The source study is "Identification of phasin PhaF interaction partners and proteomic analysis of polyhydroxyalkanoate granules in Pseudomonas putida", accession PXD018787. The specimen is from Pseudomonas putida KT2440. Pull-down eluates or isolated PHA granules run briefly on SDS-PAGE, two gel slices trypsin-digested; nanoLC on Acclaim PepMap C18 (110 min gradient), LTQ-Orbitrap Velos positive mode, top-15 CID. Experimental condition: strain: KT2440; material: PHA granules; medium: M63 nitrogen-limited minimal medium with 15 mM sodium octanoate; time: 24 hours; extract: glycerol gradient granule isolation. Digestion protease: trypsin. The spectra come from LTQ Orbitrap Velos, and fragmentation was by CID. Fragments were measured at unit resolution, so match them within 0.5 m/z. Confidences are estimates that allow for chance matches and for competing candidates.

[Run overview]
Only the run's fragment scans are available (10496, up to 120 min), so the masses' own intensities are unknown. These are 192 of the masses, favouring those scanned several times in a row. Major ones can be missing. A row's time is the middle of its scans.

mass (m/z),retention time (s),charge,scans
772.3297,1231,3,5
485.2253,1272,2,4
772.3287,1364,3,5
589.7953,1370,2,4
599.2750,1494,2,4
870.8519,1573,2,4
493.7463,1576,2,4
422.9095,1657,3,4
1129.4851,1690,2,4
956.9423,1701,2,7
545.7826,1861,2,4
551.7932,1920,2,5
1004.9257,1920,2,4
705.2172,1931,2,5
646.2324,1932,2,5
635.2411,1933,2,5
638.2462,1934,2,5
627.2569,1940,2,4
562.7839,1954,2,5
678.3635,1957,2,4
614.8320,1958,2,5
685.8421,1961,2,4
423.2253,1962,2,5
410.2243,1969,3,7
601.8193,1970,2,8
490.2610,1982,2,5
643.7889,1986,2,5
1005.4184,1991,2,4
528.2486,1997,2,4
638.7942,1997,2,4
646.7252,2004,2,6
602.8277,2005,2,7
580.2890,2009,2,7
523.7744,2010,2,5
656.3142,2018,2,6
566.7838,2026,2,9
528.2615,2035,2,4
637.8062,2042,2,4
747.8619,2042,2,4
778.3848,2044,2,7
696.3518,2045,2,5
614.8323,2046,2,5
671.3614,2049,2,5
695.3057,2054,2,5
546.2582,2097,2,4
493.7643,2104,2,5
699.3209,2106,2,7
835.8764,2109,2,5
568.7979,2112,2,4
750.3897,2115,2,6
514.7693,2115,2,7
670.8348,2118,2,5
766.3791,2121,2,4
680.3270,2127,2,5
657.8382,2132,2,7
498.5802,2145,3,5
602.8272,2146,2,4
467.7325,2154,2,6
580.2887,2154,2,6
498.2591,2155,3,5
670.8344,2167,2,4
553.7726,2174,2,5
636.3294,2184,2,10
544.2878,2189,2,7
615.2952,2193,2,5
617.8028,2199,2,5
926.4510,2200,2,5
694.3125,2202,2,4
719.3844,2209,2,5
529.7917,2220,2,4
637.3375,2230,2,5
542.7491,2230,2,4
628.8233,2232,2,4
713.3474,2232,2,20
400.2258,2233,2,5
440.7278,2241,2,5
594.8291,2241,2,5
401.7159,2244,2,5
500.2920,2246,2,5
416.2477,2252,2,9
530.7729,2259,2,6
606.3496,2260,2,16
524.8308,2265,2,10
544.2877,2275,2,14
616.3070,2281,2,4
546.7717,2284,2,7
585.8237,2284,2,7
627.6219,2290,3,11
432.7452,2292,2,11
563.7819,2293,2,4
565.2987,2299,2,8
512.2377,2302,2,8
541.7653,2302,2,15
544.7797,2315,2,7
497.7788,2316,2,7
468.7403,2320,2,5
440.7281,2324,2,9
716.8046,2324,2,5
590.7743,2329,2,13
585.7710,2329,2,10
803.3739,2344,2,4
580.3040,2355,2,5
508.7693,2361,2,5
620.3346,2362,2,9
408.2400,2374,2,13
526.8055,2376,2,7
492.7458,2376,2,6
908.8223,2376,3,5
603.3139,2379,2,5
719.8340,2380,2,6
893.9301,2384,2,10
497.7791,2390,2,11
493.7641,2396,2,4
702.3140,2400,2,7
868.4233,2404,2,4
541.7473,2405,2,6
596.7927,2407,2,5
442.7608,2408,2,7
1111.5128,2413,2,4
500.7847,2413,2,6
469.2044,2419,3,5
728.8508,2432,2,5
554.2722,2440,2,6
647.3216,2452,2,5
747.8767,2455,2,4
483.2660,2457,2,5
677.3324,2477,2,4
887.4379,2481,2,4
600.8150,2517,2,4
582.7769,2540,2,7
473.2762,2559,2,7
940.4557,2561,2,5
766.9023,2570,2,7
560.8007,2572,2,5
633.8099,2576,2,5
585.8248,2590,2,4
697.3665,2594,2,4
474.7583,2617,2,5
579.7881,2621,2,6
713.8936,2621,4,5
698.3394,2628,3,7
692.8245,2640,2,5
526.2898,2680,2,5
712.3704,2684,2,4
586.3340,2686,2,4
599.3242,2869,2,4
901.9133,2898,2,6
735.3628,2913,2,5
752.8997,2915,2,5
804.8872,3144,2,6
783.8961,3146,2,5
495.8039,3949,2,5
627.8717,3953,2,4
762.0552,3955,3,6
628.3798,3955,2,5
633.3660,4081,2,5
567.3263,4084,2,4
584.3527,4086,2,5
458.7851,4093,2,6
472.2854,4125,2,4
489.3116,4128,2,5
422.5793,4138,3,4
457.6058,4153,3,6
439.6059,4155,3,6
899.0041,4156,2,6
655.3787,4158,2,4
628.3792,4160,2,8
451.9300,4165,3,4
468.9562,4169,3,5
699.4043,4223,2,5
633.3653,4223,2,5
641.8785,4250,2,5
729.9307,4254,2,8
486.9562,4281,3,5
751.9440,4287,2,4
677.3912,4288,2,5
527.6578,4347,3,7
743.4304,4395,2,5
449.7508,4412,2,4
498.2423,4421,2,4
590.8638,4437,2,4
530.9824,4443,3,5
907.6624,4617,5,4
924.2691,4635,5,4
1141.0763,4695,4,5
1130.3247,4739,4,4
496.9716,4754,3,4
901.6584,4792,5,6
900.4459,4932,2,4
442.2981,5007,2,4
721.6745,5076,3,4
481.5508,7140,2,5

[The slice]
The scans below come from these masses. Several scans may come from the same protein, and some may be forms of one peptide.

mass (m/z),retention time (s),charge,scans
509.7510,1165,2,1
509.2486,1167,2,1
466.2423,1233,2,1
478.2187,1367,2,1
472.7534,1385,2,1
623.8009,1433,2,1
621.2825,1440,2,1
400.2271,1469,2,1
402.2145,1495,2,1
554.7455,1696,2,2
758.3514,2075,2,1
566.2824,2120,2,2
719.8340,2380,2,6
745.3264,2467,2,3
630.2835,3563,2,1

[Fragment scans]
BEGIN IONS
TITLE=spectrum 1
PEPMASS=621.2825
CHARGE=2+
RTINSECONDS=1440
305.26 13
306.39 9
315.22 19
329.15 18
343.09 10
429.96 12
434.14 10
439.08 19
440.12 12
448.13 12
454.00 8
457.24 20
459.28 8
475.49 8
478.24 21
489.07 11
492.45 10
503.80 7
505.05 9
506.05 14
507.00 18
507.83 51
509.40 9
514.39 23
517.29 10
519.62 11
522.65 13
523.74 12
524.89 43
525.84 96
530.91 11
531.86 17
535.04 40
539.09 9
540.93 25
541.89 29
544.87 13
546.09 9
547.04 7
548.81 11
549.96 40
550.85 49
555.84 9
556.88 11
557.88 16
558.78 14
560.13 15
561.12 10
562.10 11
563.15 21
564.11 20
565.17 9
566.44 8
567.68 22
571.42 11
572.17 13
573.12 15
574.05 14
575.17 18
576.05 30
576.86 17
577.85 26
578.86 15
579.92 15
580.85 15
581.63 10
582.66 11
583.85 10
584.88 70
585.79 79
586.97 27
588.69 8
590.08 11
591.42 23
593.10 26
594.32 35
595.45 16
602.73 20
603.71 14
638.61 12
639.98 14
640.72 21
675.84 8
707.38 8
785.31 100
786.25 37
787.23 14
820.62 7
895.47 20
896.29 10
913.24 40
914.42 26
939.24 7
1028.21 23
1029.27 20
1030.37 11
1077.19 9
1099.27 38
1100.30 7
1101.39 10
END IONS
Marked peaks: 434.14 = y4, 535.04 = y5, 785.31 = y7, 913.24 = y8, 1028.21 = y9, 1099.27 = y10, 549.96 = y10²⁺, 585.79 = y11²⁺, 329.15 = b4, 439.08 = b5-H2O, 1077.19 = b11-H2O, 457.24 = y8²⁺ or b5, 786.25 = y7 M+1, 914.42 = y8 M+1, 1100.30 = y10 M+1
Peptide candidates:
- AAADQYSTESAK [0.99]
From: BNR domain protein (PP_2018, Q88LB7)

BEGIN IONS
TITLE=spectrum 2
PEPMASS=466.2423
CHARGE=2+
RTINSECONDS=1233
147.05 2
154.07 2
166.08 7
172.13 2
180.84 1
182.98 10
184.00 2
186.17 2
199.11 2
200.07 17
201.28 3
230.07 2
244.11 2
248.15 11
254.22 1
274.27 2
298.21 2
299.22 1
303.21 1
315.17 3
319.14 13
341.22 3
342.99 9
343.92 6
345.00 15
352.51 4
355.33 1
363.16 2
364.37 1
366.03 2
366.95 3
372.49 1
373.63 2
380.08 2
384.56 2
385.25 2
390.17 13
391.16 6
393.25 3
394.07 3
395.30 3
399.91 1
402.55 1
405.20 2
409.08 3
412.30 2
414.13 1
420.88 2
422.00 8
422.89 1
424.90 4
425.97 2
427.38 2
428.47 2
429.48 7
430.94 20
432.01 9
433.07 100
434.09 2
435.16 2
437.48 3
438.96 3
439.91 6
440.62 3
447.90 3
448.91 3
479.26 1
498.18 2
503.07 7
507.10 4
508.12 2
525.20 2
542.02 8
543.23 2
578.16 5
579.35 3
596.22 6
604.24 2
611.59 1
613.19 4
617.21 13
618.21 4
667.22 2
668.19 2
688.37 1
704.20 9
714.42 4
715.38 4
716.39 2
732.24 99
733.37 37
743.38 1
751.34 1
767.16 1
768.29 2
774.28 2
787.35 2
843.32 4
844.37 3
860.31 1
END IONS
Marked peaks: 248.15 = y2, 319.14 = y3, 390.17 = y4, 617.21 = y6, 732.24 = y7, 430.94 = y8²⁺, 200.07 = b2, 315.17 = b3, 613.19 = b6, 843.32 = y8-NH3, 182.98 = b2-NH3, 525.20 = b5-NH3, 596.22 = b6-NH3, 618.21 = y6 M+1, 733.37 = y7 M+1, 844.37 = y8-NH3 M+1
Peptide candidates:
- AQDNLAATK [0.99]
From: Outer membrane efflux protein (PP_4923, Q88DA4)

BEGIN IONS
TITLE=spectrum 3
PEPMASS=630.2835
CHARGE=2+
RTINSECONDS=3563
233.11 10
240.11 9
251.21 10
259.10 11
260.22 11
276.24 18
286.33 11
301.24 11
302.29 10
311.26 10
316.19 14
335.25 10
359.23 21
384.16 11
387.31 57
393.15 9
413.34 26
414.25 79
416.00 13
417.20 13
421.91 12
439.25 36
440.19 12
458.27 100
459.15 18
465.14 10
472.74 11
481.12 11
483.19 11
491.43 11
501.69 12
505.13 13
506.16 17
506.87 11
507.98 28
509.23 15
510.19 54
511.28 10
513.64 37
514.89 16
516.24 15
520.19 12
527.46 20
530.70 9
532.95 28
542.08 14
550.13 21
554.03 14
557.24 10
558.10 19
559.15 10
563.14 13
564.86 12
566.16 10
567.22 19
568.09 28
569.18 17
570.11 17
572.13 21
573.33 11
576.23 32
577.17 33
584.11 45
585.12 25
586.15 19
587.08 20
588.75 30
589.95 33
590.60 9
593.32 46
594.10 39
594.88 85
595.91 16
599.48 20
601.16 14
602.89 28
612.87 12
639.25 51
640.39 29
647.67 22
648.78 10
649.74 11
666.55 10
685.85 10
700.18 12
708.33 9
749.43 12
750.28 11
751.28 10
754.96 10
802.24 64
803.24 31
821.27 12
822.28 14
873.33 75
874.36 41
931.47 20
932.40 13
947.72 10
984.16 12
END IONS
Marked peaks: 276.24 = y2, 439.25 = y3, 510.19 = y4, 639.25 = y5, 802.24 = y6, 873.33 = y7, 259.10 = b2, 316.19 = b3, 387.31 = b4, 458.27 = b5, 821.27 = b8, 459.15 = b5 M+1, 511.28 = y4 M+1, 803.24 = y6 M+1, 874.36 = y7 M+1
Peptide candidates:
- [Gln->pyro-Glu]-QFGAAYEAYTR [0.99]
From: Isoprenylcysteine carboxyl methyltransferase (PP_5389, Q88BZ4)

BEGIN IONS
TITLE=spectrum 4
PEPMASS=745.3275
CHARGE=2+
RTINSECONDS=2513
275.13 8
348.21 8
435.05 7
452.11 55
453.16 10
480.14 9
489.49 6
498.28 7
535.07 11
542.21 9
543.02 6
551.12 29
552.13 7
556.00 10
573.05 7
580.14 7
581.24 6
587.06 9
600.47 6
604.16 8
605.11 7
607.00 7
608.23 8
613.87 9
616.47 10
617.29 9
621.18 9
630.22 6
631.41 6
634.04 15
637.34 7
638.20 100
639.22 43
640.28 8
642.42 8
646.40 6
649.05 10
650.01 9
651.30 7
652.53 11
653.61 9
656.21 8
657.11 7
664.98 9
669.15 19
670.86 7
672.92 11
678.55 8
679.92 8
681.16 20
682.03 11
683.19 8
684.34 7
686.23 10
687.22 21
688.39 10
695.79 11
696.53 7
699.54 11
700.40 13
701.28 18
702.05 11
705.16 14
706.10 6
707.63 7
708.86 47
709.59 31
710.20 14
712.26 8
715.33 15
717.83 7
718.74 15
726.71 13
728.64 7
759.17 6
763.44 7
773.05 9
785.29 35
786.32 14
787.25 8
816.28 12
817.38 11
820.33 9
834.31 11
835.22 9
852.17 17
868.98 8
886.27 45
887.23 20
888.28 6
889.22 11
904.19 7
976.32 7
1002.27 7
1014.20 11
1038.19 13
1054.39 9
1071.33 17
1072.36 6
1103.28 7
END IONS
Marked peaks: 452.11 = y3, 551.12 = y4, 638.20 = y5, 785.29 = y6, 886.27 = y7, 1014.20 = y8, 1071.33 = y9, 651.30 = y11²⁺, 604.16 = b6, 705.16 = b7, 852.17 = b8, 1038.19 = b10, 435.05 = y3-NH3, 621.18 = y5-NH3, 1054.39 = y9-NH3, 587.06 = b6-NH3, 453.16 = y3 M+1, 552.13 = y4 M+1, 639.22 = y5 M+1, 706.10 = b7 M+1, 786.32 = y6 M+1, 887.23 = y7 M+1, 1072.36 = y9 M+1
Peptide candidates:
- STDDGQTFSVYNR [0.99]
From: BNR domain protein (PP_2018, Q88LB7)

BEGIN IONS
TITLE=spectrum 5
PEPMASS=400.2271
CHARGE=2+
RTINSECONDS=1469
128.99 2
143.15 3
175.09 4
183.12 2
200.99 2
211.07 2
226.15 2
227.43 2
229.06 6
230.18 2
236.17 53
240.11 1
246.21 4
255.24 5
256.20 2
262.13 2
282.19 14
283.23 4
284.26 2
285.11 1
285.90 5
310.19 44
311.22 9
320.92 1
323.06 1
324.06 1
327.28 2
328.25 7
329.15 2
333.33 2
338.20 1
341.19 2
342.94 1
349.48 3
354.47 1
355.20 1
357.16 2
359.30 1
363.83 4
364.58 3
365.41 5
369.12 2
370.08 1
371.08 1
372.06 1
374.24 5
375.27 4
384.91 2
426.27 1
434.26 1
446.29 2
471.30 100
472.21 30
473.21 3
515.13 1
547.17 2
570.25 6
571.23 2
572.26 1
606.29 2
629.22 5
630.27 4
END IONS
Marked peaks: 175.09 = y1, 246.21 = y2, 374.24 = y3, 471.30 = y4, 236.17 = y4²⁺, 328.25 = b3, 310.19 = b3-H2O, 472.21 = y4 M+1
Peptide candidates:
- EVVPQAR with an M+1 precursor [0.99]
From: Outer membrane efflux protein (PP_4923, Q88DA4)

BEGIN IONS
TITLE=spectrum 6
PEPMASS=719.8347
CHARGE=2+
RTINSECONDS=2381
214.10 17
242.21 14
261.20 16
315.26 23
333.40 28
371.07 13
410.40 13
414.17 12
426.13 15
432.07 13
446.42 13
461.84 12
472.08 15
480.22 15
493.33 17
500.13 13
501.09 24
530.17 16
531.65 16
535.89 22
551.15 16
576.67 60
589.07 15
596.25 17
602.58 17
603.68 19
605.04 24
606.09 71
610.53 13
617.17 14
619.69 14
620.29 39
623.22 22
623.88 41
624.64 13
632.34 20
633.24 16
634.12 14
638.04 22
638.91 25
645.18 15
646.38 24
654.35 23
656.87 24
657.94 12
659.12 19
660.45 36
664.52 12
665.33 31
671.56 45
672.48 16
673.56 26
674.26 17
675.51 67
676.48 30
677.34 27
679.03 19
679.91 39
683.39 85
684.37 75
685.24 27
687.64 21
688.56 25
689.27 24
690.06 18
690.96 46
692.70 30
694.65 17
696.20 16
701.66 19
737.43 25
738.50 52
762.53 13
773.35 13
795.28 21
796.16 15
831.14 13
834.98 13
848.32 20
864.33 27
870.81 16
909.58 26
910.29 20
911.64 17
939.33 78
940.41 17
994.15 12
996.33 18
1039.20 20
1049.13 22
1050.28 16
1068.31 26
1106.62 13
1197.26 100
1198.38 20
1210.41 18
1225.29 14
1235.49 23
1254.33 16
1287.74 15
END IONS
Marked peaks: no assignments
Peptide candidates: unassigned

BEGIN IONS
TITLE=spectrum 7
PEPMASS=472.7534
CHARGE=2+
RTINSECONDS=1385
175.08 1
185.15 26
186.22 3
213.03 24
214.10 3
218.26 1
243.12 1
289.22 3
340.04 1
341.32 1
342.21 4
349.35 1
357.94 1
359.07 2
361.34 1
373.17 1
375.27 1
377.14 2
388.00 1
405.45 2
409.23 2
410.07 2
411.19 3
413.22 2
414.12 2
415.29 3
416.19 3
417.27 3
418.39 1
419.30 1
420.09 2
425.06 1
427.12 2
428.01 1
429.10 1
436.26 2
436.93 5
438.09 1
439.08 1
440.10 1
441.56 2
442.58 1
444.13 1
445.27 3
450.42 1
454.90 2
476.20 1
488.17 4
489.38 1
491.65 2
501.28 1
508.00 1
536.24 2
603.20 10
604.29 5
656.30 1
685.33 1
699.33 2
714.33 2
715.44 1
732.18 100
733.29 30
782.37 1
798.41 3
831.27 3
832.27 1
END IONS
Marked peaks: 289.22 = y3, 488.17 = y5, 603.20 = y6, 732.18 = y7, 831.27 = y8, 213.03 = b2, 342.21 = b3, 798.41 = b8, 714.33 = y7-H2O, 185.15 = a2, 699.33 = a7, 604.29 = y6 M+1, 733.29 = y7 M+1, 832.27 = y8 M+1
Peptide candidates:
- LVEDAQAAK [0.99]
From: P-type Cu(+) transporter (cadA-II, Q88QA8)

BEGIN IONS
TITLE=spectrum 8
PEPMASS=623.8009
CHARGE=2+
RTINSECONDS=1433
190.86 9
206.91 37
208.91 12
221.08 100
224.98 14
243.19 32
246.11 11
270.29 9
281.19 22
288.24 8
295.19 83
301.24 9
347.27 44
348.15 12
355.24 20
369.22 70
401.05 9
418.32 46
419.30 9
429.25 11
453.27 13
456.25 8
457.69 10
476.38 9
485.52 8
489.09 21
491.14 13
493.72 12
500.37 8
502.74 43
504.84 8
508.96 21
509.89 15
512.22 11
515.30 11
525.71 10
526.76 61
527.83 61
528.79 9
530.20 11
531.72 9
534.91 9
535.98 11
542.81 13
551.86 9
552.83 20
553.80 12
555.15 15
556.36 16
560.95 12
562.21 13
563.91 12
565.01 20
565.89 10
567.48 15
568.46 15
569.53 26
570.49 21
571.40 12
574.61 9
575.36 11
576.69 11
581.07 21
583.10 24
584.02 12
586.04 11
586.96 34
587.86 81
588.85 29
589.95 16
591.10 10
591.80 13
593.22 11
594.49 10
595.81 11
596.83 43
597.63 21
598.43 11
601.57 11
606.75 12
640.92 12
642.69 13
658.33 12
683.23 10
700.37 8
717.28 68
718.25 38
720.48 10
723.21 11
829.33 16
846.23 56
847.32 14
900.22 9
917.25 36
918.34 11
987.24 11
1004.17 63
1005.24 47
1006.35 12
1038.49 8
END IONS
Marked peaks: 246.11 = y2, 347.27 = y3, 418.32 = y4, 489.09 = y5, 717.28 = y7, 846.23 = y8, 917.25 = y9, 1004.17 = y10, 502.74 = y10²⁺, 243.19 = b2, 401.05 = b4, 530.20 = b5, 829.33 = b8, 224.98 = b2-H2O, 512.22 = b5-H2O, 419.30 = y4 M+1, 718.25 = y7 M+1, 847.32 = y8 M+1, 918.34 = y9 M+1, 1005.24 = y10 M+1
Peptide candidates:
- LESAENNAATAR [0.99]
From: Lipoprotein OprI (PP_3236, Q88HW7)

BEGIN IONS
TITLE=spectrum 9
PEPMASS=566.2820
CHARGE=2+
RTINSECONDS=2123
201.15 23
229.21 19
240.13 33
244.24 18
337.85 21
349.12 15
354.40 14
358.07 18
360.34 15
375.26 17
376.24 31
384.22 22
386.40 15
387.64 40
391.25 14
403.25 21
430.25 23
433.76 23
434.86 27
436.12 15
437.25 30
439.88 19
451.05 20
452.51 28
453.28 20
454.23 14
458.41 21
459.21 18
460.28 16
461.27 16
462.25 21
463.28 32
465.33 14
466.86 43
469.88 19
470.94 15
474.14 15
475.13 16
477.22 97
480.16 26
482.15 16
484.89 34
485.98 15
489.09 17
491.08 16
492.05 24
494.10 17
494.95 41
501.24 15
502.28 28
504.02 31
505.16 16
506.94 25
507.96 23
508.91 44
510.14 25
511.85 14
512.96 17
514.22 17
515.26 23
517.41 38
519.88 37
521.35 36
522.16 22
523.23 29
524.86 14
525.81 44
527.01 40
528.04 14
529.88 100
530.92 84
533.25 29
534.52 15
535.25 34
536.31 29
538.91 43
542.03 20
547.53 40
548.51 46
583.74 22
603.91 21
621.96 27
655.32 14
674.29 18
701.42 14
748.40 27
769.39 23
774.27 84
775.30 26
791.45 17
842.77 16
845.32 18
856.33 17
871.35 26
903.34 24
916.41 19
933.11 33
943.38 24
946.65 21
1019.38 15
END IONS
Marked peaks: 376.24 = y3, 477.22 = y4, 774.27 = y7, 387.64 = y7²⁺, 903.34 = y8, 229.21 = b2, 358.07 = b3, 655.32 = b6, 437.25 = b4-H2O, 201.15 = a2, 775.30 = y7 M+1
Peptide candidates:
- LDEPSITSNR [0.65]
From: Outer membrane efflux protein (PP_4923, Q88DA4), if the peptide is right

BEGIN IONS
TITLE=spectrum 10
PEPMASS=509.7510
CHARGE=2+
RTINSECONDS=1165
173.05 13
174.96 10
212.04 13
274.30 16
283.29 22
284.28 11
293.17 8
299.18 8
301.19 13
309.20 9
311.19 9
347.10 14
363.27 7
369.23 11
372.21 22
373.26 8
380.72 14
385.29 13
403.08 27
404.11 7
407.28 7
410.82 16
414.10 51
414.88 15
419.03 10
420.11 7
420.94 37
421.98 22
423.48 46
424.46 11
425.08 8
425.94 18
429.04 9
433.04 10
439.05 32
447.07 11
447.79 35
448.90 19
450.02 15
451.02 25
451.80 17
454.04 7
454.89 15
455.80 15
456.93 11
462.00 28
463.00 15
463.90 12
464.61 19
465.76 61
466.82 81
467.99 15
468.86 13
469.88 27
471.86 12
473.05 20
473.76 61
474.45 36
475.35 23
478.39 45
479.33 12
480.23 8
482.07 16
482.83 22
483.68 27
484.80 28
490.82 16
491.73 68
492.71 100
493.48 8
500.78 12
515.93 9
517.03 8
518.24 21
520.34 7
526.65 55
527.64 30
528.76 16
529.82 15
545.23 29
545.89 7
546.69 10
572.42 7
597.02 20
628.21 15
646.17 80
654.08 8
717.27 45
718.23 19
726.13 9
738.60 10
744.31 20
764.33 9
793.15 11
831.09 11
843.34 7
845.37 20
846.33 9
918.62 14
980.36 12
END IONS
Marked peaks: 174.96 = y1, 403.08 = y3, 518.24 = y4, 646.17 = y5, 717.27 = y6, 845.37 = y7, 423.48 = y7²⁺, 473.76 = y8²⁺, 173.05 = b2, 301.19 = b3, 372.21 = b4, 744.31 = b7, 843.34 = b8, 482.07 = b5-H2O, 726.13 = b7-H2O, 373.26 = b4 M+1, 404.11 = y3 M+1, 718.23 = y6 M+1, 846.33 = y7 M+1
Peptide candidates:
- ATQAQDEVR with an M+1 precursor [0.99]
From: Lipoprotein OprI (PP_3236, Q88HW7)

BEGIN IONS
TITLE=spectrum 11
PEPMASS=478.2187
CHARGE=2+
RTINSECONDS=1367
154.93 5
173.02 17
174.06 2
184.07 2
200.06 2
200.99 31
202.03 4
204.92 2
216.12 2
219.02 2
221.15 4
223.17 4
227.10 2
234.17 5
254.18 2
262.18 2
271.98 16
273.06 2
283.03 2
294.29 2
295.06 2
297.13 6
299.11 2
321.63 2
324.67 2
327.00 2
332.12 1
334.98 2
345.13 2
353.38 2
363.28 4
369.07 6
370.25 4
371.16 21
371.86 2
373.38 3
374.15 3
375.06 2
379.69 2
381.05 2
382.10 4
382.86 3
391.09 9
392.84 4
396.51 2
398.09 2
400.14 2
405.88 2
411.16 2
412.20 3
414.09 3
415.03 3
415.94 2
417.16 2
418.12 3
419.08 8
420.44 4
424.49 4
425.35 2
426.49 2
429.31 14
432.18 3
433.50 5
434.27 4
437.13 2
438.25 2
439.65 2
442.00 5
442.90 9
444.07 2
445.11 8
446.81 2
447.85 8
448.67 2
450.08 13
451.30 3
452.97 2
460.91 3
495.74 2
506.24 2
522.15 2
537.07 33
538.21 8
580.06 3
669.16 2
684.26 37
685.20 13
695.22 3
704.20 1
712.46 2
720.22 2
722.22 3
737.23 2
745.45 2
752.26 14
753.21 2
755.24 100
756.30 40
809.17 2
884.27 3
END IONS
Marked peaks: 234.17 = y2, 450.08 = y4, 537.07 = y5, 684.26 = y6, 755.24 = y7, 884.27 = y8, 442.90 = y8²⁺, 200.99 = b2, 271.98 = b3, 419.08 = b4, 722.22 = b7, 809.17 = b8, 432.18 = y4-H2O, 737.23 = y7-H2O, 173.02 = a2, 391.09 = a4, 538.21 = y5 M+1, 685.20 = y6 M+1, 756.30 = y7 M+1
Peptide candidates:
- AEAFSSESK [0.99]
From: Carbohydrate-selective porin (oprB-I, Q88P34)

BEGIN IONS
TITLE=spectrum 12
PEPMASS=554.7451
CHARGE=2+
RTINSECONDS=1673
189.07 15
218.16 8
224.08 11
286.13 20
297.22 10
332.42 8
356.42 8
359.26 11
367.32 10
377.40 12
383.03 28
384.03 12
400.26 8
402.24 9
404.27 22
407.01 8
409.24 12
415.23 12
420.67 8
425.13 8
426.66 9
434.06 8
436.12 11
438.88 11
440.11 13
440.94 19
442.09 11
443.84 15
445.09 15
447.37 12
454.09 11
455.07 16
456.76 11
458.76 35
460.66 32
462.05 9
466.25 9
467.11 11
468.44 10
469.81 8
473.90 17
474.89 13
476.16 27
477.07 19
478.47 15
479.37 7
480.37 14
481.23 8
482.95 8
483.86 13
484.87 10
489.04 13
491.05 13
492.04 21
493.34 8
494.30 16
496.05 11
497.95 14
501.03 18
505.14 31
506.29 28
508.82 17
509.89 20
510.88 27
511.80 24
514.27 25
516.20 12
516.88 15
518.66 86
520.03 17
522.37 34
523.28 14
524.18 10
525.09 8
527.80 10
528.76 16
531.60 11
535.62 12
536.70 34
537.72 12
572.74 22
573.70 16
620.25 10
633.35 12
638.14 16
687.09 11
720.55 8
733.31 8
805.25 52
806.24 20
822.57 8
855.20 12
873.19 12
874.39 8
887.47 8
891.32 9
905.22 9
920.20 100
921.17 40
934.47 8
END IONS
Marked peaks: 218.16 = y2, 404.27 = y3, 505.14 = y4, 633.35 = y5, 805.25 = y7, 920.20 = y8, 460.66 = y8²⁺, 189.07 = b2, 476.16 = b5, 891.32 = b8, 873.19 = b8-H2O, 806.24 = y7 M+1, 874.39 = b8-H2O M+1, 921.17 = y8 M+1
Peptide candidates:
- STDN[Deamidated]GQTWAK [0.95]
From: BNR domain protein (PP_2018, Q88LB7)

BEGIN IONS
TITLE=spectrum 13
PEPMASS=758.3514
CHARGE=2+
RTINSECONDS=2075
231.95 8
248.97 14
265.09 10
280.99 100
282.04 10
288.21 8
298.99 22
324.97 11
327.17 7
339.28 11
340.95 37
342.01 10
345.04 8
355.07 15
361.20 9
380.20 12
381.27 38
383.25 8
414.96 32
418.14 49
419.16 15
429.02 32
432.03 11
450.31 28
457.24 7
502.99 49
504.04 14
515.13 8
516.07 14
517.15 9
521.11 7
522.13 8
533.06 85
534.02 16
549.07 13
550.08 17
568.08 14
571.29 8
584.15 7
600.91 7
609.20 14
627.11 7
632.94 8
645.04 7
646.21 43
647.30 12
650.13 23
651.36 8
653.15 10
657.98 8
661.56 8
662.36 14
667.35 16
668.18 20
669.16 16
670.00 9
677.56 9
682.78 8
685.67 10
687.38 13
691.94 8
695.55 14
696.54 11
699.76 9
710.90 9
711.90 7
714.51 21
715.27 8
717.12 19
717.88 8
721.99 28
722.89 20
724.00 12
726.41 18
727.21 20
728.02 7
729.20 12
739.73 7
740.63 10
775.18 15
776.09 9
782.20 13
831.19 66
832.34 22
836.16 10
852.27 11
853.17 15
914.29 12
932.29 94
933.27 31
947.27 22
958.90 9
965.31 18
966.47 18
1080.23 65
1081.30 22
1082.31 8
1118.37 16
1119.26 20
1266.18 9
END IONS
Marked peaks: 231.95 = y2, 361.20 = y3, 418.14 = y4, 533.06 = y5, 646.21 = y6, 717.12 = y7, 831.19 = y9, 932.29 = y10, 1118.37 = y12, 584.15 = b6, 515.13 = y5-H2O, 914.29 = y10-H2O, 265.09 = b3-H2O, 668.18 = b7-NH3, 782.20 = b9-NH3, 852.27 = b10-H2O, 965.31 = b11-H2O, 516.07 = y5-NH3 or y11²⁺, 419.16 = y4 M+1, 534.02 = y5 M+1, 647.30 = y6 M+1, 832.34 = y9 M+1, 933.27 = y10 M+1
Peptide candidates:
- QPGDSVTGGAIN[Deamidated]GEGR [0.98]
From: P-type Cu(+) transporter (cadA-II, Q88QA8)

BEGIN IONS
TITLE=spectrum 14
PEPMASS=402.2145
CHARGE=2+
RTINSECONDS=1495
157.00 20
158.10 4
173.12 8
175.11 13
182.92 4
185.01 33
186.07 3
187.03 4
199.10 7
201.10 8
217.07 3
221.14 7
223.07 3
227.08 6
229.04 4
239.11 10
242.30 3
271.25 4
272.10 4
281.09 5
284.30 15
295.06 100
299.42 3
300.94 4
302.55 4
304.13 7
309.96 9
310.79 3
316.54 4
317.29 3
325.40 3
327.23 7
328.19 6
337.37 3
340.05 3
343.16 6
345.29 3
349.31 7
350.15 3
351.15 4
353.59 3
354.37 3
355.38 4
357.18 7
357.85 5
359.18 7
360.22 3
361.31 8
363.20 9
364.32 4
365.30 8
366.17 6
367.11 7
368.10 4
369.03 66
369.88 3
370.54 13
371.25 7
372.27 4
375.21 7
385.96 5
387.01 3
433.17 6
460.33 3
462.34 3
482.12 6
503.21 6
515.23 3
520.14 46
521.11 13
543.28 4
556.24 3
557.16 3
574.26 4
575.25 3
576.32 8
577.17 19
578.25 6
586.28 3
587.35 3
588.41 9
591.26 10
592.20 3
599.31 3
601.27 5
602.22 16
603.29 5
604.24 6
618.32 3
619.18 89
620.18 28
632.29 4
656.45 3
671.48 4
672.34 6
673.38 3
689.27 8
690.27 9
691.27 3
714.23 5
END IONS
Marked peaks: 175.11 = y1, 304.13 = y2, 433.17 = y3, 520.14 = y4, 619.18 = y5, 690.27 = y6, 185.01 = b2, 284.30 = b3, 371.25 = b4, 602.22 = y5-NH3, 157.00 = y1-H2O or a2, 521.11 = y4 M+1, 603.29 = y5-NH3 M+1, 620.18 = y5 M+1, 691.27 = y6 M+1
Peptide candidates:
- LAVSEER [0.99]
From: Isoprenylcysteine carboxyl methyltransferase (PP_5389, Q88BZ4)

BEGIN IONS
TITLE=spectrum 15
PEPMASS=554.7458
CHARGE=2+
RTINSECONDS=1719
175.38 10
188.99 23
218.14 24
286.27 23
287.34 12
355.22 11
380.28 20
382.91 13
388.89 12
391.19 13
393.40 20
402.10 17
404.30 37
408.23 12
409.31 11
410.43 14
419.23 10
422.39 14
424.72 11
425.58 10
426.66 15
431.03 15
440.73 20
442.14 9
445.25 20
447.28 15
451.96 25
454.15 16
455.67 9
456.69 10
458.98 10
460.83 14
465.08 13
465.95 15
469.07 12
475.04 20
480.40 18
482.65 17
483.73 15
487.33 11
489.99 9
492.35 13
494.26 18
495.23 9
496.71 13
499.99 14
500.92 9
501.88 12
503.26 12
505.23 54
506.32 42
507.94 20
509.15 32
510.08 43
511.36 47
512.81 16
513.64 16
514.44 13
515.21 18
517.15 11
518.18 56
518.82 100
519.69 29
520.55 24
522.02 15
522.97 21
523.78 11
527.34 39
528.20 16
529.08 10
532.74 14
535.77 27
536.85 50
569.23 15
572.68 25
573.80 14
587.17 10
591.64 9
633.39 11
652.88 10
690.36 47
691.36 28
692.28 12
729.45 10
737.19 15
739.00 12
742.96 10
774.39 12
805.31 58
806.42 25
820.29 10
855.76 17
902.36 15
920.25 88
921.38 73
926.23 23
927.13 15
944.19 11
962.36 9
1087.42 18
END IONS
The same precursor as scan 12. The peaks in common include scan 12's b2, y2, y3, y4, y5, y7, y8 and y8²⁺.
Marked peaks: 218.14 = y2, 404.30 = y3, 505.23 = y4, 633.39 = y5, 690.36 = y6, 805.31 = y7, 920.25 = y8, 460.83 = y8²⁺, 511.36 = y9²⁺, 188.99 = b2, 419.23 = b4, 962.36 = b9, 902.36 = y8-H2O, 402.10 = b4-NH3, 587.17 = b6-NH3, 806.42 = y7 M+1
Peptide candidates:
- STDN[Deamidated]GQTWAK [0.99]
From: BNR domain protein (PP_2018, Q88LB7)

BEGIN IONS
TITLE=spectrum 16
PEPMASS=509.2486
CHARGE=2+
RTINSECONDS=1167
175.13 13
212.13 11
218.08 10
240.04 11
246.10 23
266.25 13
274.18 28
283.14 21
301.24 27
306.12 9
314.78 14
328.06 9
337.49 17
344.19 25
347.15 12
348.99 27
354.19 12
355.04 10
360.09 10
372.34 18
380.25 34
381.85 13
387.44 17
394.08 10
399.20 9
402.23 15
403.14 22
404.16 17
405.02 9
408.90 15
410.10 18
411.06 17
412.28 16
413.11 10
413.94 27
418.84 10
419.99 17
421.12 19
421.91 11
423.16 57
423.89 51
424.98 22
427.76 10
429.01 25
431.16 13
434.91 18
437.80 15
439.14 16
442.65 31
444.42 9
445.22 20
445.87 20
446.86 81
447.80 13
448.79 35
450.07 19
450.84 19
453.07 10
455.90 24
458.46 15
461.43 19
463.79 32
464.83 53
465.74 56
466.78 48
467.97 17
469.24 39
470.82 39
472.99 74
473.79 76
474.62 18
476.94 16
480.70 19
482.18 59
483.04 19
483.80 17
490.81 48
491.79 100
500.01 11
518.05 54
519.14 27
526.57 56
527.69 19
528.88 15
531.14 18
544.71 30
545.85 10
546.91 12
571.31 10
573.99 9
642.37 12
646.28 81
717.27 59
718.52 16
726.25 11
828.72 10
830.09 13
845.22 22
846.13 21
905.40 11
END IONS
Marked peaks: 175.13 = y1, 274.18 = y2, 403.14 = y3, 518.05 = y4, 646.28 = y5, 717.27 = y6, 423.16 = y7²⁺, 473.79 = y8²⁺, 301.24 = b3, 283.14 = b3-H2O, 354.19 = b4-H2O, 482.18 = b5-H2O, 726.25 = b7-H2O, 483.04 = b5-H2O M+1
Peptide candidates:
- ATQAQDEVR [0.99]
From: Lipoprotein OprI (PP_3236, Q88HW7)

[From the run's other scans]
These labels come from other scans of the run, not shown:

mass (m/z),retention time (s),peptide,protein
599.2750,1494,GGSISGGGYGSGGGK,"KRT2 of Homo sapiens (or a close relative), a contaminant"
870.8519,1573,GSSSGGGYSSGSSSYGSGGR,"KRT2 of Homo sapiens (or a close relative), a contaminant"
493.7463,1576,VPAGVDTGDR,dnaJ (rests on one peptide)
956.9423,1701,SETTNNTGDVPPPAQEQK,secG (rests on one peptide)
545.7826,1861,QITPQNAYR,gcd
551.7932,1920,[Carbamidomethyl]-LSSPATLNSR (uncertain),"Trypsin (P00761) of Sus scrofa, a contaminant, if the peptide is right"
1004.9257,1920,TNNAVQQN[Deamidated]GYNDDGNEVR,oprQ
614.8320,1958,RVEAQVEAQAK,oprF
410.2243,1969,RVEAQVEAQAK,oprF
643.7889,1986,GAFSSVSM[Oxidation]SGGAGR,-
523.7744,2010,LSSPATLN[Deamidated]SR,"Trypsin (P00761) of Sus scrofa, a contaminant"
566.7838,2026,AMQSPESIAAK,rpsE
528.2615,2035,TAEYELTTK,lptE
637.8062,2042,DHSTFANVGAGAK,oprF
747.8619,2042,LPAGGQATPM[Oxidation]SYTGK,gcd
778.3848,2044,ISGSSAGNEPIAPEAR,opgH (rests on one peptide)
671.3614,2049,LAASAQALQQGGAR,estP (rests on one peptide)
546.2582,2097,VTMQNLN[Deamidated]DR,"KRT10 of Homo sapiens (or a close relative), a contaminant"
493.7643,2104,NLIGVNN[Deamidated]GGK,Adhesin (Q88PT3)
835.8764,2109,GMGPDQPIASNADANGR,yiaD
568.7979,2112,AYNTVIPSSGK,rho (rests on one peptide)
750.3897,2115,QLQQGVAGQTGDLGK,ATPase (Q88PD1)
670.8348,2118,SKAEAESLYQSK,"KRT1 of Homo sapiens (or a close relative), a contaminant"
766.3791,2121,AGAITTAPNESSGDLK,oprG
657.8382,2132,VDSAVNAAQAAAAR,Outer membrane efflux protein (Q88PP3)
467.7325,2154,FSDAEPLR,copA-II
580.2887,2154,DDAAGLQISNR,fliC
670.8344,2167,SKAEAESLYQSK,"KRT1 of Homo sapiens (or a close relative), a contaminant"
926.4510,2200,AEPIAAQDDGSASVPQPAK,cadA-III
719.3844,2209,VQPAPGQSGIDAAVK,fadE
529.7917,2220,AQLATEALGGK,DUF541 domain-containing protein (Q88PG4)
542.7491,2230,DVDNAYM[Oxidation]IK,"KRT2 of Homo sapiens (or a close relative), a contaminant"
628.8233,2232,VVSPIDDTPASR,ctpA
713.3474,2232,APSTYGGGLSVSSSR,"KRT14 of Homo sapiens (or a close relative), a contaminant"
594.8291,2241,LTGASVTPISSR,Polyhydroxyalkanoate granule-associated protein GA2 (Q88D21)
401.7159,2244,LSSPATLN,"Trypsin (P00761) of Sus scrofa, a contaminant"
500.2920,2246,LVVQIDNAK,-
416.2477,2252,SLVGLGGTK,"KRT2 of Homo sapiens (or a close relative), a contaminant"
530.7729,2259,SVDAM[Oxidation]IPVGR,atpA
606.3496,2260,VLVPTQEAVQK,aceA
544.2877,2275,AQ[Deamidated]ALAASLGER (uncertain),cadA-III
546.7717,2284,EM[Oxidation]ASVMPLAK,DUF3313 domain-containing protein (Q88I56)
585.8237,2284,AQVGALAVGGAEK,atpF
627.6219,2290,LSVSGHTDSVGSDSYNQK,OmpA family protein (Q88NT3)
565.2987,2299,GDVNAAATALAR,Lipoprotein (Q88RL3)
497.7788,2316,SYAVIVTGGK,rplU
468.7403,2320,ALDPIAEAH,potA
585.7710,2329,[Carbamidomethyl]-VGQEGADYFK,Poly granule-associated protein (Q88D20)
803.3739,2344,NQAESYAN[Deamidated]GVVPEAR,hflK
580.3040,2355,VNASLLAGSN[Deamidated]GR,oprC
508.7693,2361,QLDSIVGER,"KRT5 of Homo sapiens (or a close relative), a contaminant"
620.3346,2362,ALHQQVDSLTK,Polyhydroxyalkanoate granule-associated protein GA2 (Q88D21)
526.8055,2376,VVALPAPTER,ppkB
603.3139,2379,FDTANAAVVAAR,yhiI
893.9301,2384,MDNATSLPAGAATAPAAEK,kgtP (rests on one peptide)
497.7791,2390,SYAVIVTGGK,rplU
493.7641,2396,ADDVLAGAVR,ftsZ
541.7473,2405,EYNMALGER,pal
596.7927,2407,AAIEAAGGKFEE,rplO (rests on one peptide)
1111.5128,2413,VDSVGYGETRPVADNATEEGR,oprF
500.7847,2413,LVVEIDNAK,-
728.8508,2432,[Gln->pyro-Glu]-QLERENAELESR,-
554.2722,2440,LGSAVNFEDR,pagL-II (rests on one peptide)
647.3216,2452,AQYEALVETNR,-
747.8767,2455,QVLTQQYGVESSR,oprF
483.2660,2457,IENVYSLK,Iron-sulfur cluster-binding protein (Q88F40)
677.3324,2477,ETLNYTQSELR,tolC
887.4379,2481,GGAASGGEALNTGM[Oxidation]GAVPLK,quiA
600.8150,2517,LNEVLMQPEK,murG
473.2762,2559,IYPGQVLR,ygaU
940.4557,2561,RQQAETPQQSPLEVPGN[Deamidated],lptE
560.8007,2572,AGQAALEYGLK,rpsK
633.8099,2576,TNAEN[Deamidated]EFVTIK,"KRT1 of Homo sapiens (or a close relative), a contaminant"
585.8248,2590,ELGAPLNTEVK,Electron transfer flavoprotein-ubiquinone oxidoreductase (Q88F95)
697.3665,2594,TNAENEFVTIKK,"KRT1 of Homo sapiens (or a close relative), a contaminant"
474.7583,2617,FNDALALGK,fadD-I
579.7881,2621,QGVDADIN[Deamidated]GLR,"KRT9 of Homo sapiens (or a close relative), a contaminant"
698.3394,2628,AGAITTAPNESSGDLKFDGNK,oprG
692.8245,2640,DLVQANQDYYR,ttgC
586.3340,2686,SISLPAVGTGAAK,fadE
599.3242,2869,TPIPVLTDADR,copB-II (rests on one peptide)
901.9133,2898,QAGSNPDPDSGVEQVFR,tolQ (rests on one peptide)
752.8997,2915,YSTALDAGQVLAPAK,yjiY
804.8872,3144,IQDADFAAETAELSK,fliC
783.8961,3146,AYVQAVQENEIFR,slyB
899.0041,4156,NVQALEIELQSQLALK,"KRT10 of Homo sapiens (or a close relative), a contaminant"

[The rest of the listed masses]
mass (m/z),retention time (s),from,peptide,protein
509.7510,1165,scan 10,ATQAQDEVR with an M+1 precursor,Lipoprotein OprI (Q88HW7)
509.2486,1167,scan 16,ATQAQDEVR,Lipoprotein OprI (Q88HW7)
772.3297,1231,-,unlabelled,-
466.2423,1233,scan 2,AQDNLAATK,Outer membrane efflux protein (Q88DA4)
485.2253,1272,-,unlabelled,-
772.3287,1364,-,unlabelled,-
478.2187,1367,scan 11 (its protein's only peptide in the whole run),AEAFSSESK,oprB-I (rests on one peptide)
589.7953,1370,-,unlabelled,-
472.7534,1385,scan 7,LVEDAQAAK,cadA-II
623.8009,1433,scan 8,LESAENNAATAR,Lipoprotein OprI (Q88HW7)
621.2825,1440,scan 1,AAADQYSTESAK,BNR domain protein (Q88LB7)
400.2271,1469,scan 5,EVVPQAR with an M+1 precursor,Outer membrane efflux protein (Q88DA4)
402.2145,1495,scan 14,LAVSEER,Isoprenylcysteine carboxyl methyltransferase (Q88BZ4)
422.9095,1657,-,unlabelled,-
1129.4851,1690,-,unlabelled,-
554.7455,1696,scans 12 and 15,STDN[Deamidated]GQTWAK,BNR domain protein (Q88LB7)
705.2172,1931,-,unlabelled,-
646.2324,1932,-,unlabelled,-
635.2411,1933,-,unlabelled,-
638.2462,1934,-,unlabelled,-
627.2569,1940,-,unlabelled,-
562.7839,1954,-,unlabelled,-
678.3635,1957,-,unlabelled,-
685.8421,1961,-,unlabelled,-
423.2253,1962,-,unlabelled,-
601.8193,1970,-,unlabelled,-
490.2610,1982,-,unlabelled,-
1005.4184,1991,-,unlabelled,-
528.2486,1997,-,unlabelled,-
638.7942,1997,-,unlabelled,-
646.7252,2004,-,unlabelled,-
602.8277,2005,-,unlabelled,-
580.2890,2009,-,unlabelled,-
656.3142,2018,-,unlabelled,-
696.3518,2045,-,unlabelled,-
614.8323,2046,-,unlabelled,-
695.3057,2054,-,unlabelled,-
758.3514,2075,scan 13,QPGDSVTGGAIN[Deamidated]GEGR,cadA-II
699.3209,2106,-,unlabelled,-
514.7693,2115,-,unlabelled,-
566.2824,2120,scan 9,LDEPSITSNR (uncertain),"Outer membrane efflux protein (Q88DA4), if the peptide is right"
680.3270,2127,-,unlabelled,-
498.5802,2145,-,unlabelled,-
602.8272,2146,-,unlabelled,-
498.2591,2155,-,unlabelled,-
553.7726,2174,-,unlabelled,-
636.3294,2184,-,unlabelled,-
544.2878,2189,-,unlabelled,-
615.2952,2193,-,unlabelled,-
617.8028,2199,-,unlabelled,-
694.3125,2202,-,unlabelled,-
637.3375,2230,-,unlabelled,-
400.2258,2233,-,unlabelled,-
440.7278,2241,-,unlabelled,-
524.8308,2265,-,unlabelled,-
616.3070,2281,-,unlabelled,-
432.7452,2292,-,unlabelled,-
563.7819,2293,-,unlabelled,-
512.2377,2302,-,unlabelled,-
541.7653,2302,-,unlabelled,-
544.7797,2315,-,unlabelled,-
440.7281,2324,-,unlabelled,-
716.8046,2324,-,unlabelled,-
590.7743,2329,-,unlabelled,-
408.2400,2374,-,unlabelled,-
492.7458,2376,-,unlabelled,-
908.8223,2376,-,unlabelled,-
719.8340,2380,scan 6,unlabelled,-
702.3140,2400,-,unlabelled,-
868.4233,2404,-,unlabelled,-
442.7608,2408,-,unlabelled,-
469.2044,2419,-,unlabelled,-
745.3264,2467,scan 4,STDDGQTFSVYNR,BNR domain protein (Q88LB7)
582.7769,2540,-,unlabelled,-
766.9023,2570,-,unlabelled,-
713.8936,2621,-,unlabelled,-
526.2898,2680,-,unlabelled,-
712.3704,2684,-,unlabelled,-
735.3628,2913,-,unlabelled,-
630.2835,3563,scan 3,[Gln->pyro-Glu]-QFGAAYEAYTR,Isoprenylcysteine carboxyl methyltransferase (Q88BZ4)
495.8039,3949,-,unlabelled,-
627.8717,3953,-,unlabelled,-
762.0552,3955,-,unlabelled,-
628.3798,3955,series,"probably an ethoxylated polymer, in a series with steps of C2H4O",-
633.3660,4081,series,"probably an ethoxylated polymer, in a series with steps of C2H4O",-
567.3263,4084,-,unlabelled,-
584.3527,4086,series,"probably an ethoxylated polymer, in a series with steps of C2H4O",-
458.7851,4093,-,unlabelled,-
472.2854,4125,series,"probably an ethoxylated polymer, in a series with steps of C2H4O",-
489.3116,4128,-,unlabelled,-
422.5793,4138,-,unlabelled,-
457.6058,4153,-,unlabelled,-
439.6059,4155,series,"probably an ethoxylated polymer, in a series with steps of C2H4O",-
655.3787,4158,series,"probably an ethoxylated polymer, in a series with steps of C2H4O",-
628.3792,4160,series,"probably an ethoxylated polymer, in a series with steps of C2H4O",-
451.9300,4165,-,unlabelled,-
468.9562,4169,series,"probably an ethoxylated polymer, in a series with steps of C2H4O",-
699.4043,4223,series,"probably an ethoxylated polymer, in a series with steps of C2H4O",-
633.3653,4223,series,"probably an ethoxylated polymer, in a series with steps of C2H4O",-
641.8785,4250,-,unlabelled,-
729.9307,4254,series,"probably an ethoxylated polymer, in a series with steps of C2H4O",-
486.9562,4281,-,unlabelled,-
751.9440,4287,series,"probably an ethoxylated polymer, in a series with steps of C2H4O",-
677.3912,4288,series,"probably an ethoxylated polymer, in a series with steps of C2H4O",-
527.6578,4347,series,"probably an ethoxylated polymer, in a series with steps of C2H4O",-
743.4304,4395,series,"probably an ethoxylated polymer, in a series with steps of C2H4O",-
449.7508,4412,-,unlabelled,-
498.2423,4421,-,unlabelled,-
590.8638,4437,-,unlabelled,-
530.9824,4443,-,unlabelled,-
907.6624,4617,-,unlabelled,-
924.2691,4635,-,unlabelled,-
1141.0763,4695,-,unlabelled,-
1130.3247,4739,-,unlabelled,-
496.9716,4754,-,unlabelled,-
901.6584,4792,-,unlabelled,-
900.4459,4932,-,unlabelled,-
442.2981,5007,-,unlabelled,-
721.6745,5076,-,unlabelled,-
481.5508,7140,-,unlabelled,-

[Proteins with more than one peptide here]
- Scans 1, 4, 12 and 15: 3 peptides of BNR domain protein (PP_2018, Q88LB7). These scans cover residues 9-20, 177-186 and 265-277 of its 319 residues.
- Scans 2 and 5: 2 peptides of Outer membrane efflux protein (PP_4923, Q88DA4). These scans cover residues 58-64 and 150-158 of its 477 residues. Scan 9 may belong here too.
- Scans 3 and 14: 2 peptides of Isoprenylcysteine carboxyl methyltransferase (PP_5389, Q88BZ4). These scans cover residues 179-185 and 190-200 of its 219 residues.
- Scans 7 and 13: 2 peptides of P-type Cu(+) transporter (cadA-II, Q88QA8). These scans cover residues 348-363 and 383-391 of its 799 residues.
- Scans 8, 10 and 16: 2 peptides of Lipoprotein OprI (PP_3236, Q88HW7). These scans cover residues 32-43 and 67-75 of its 83 residues.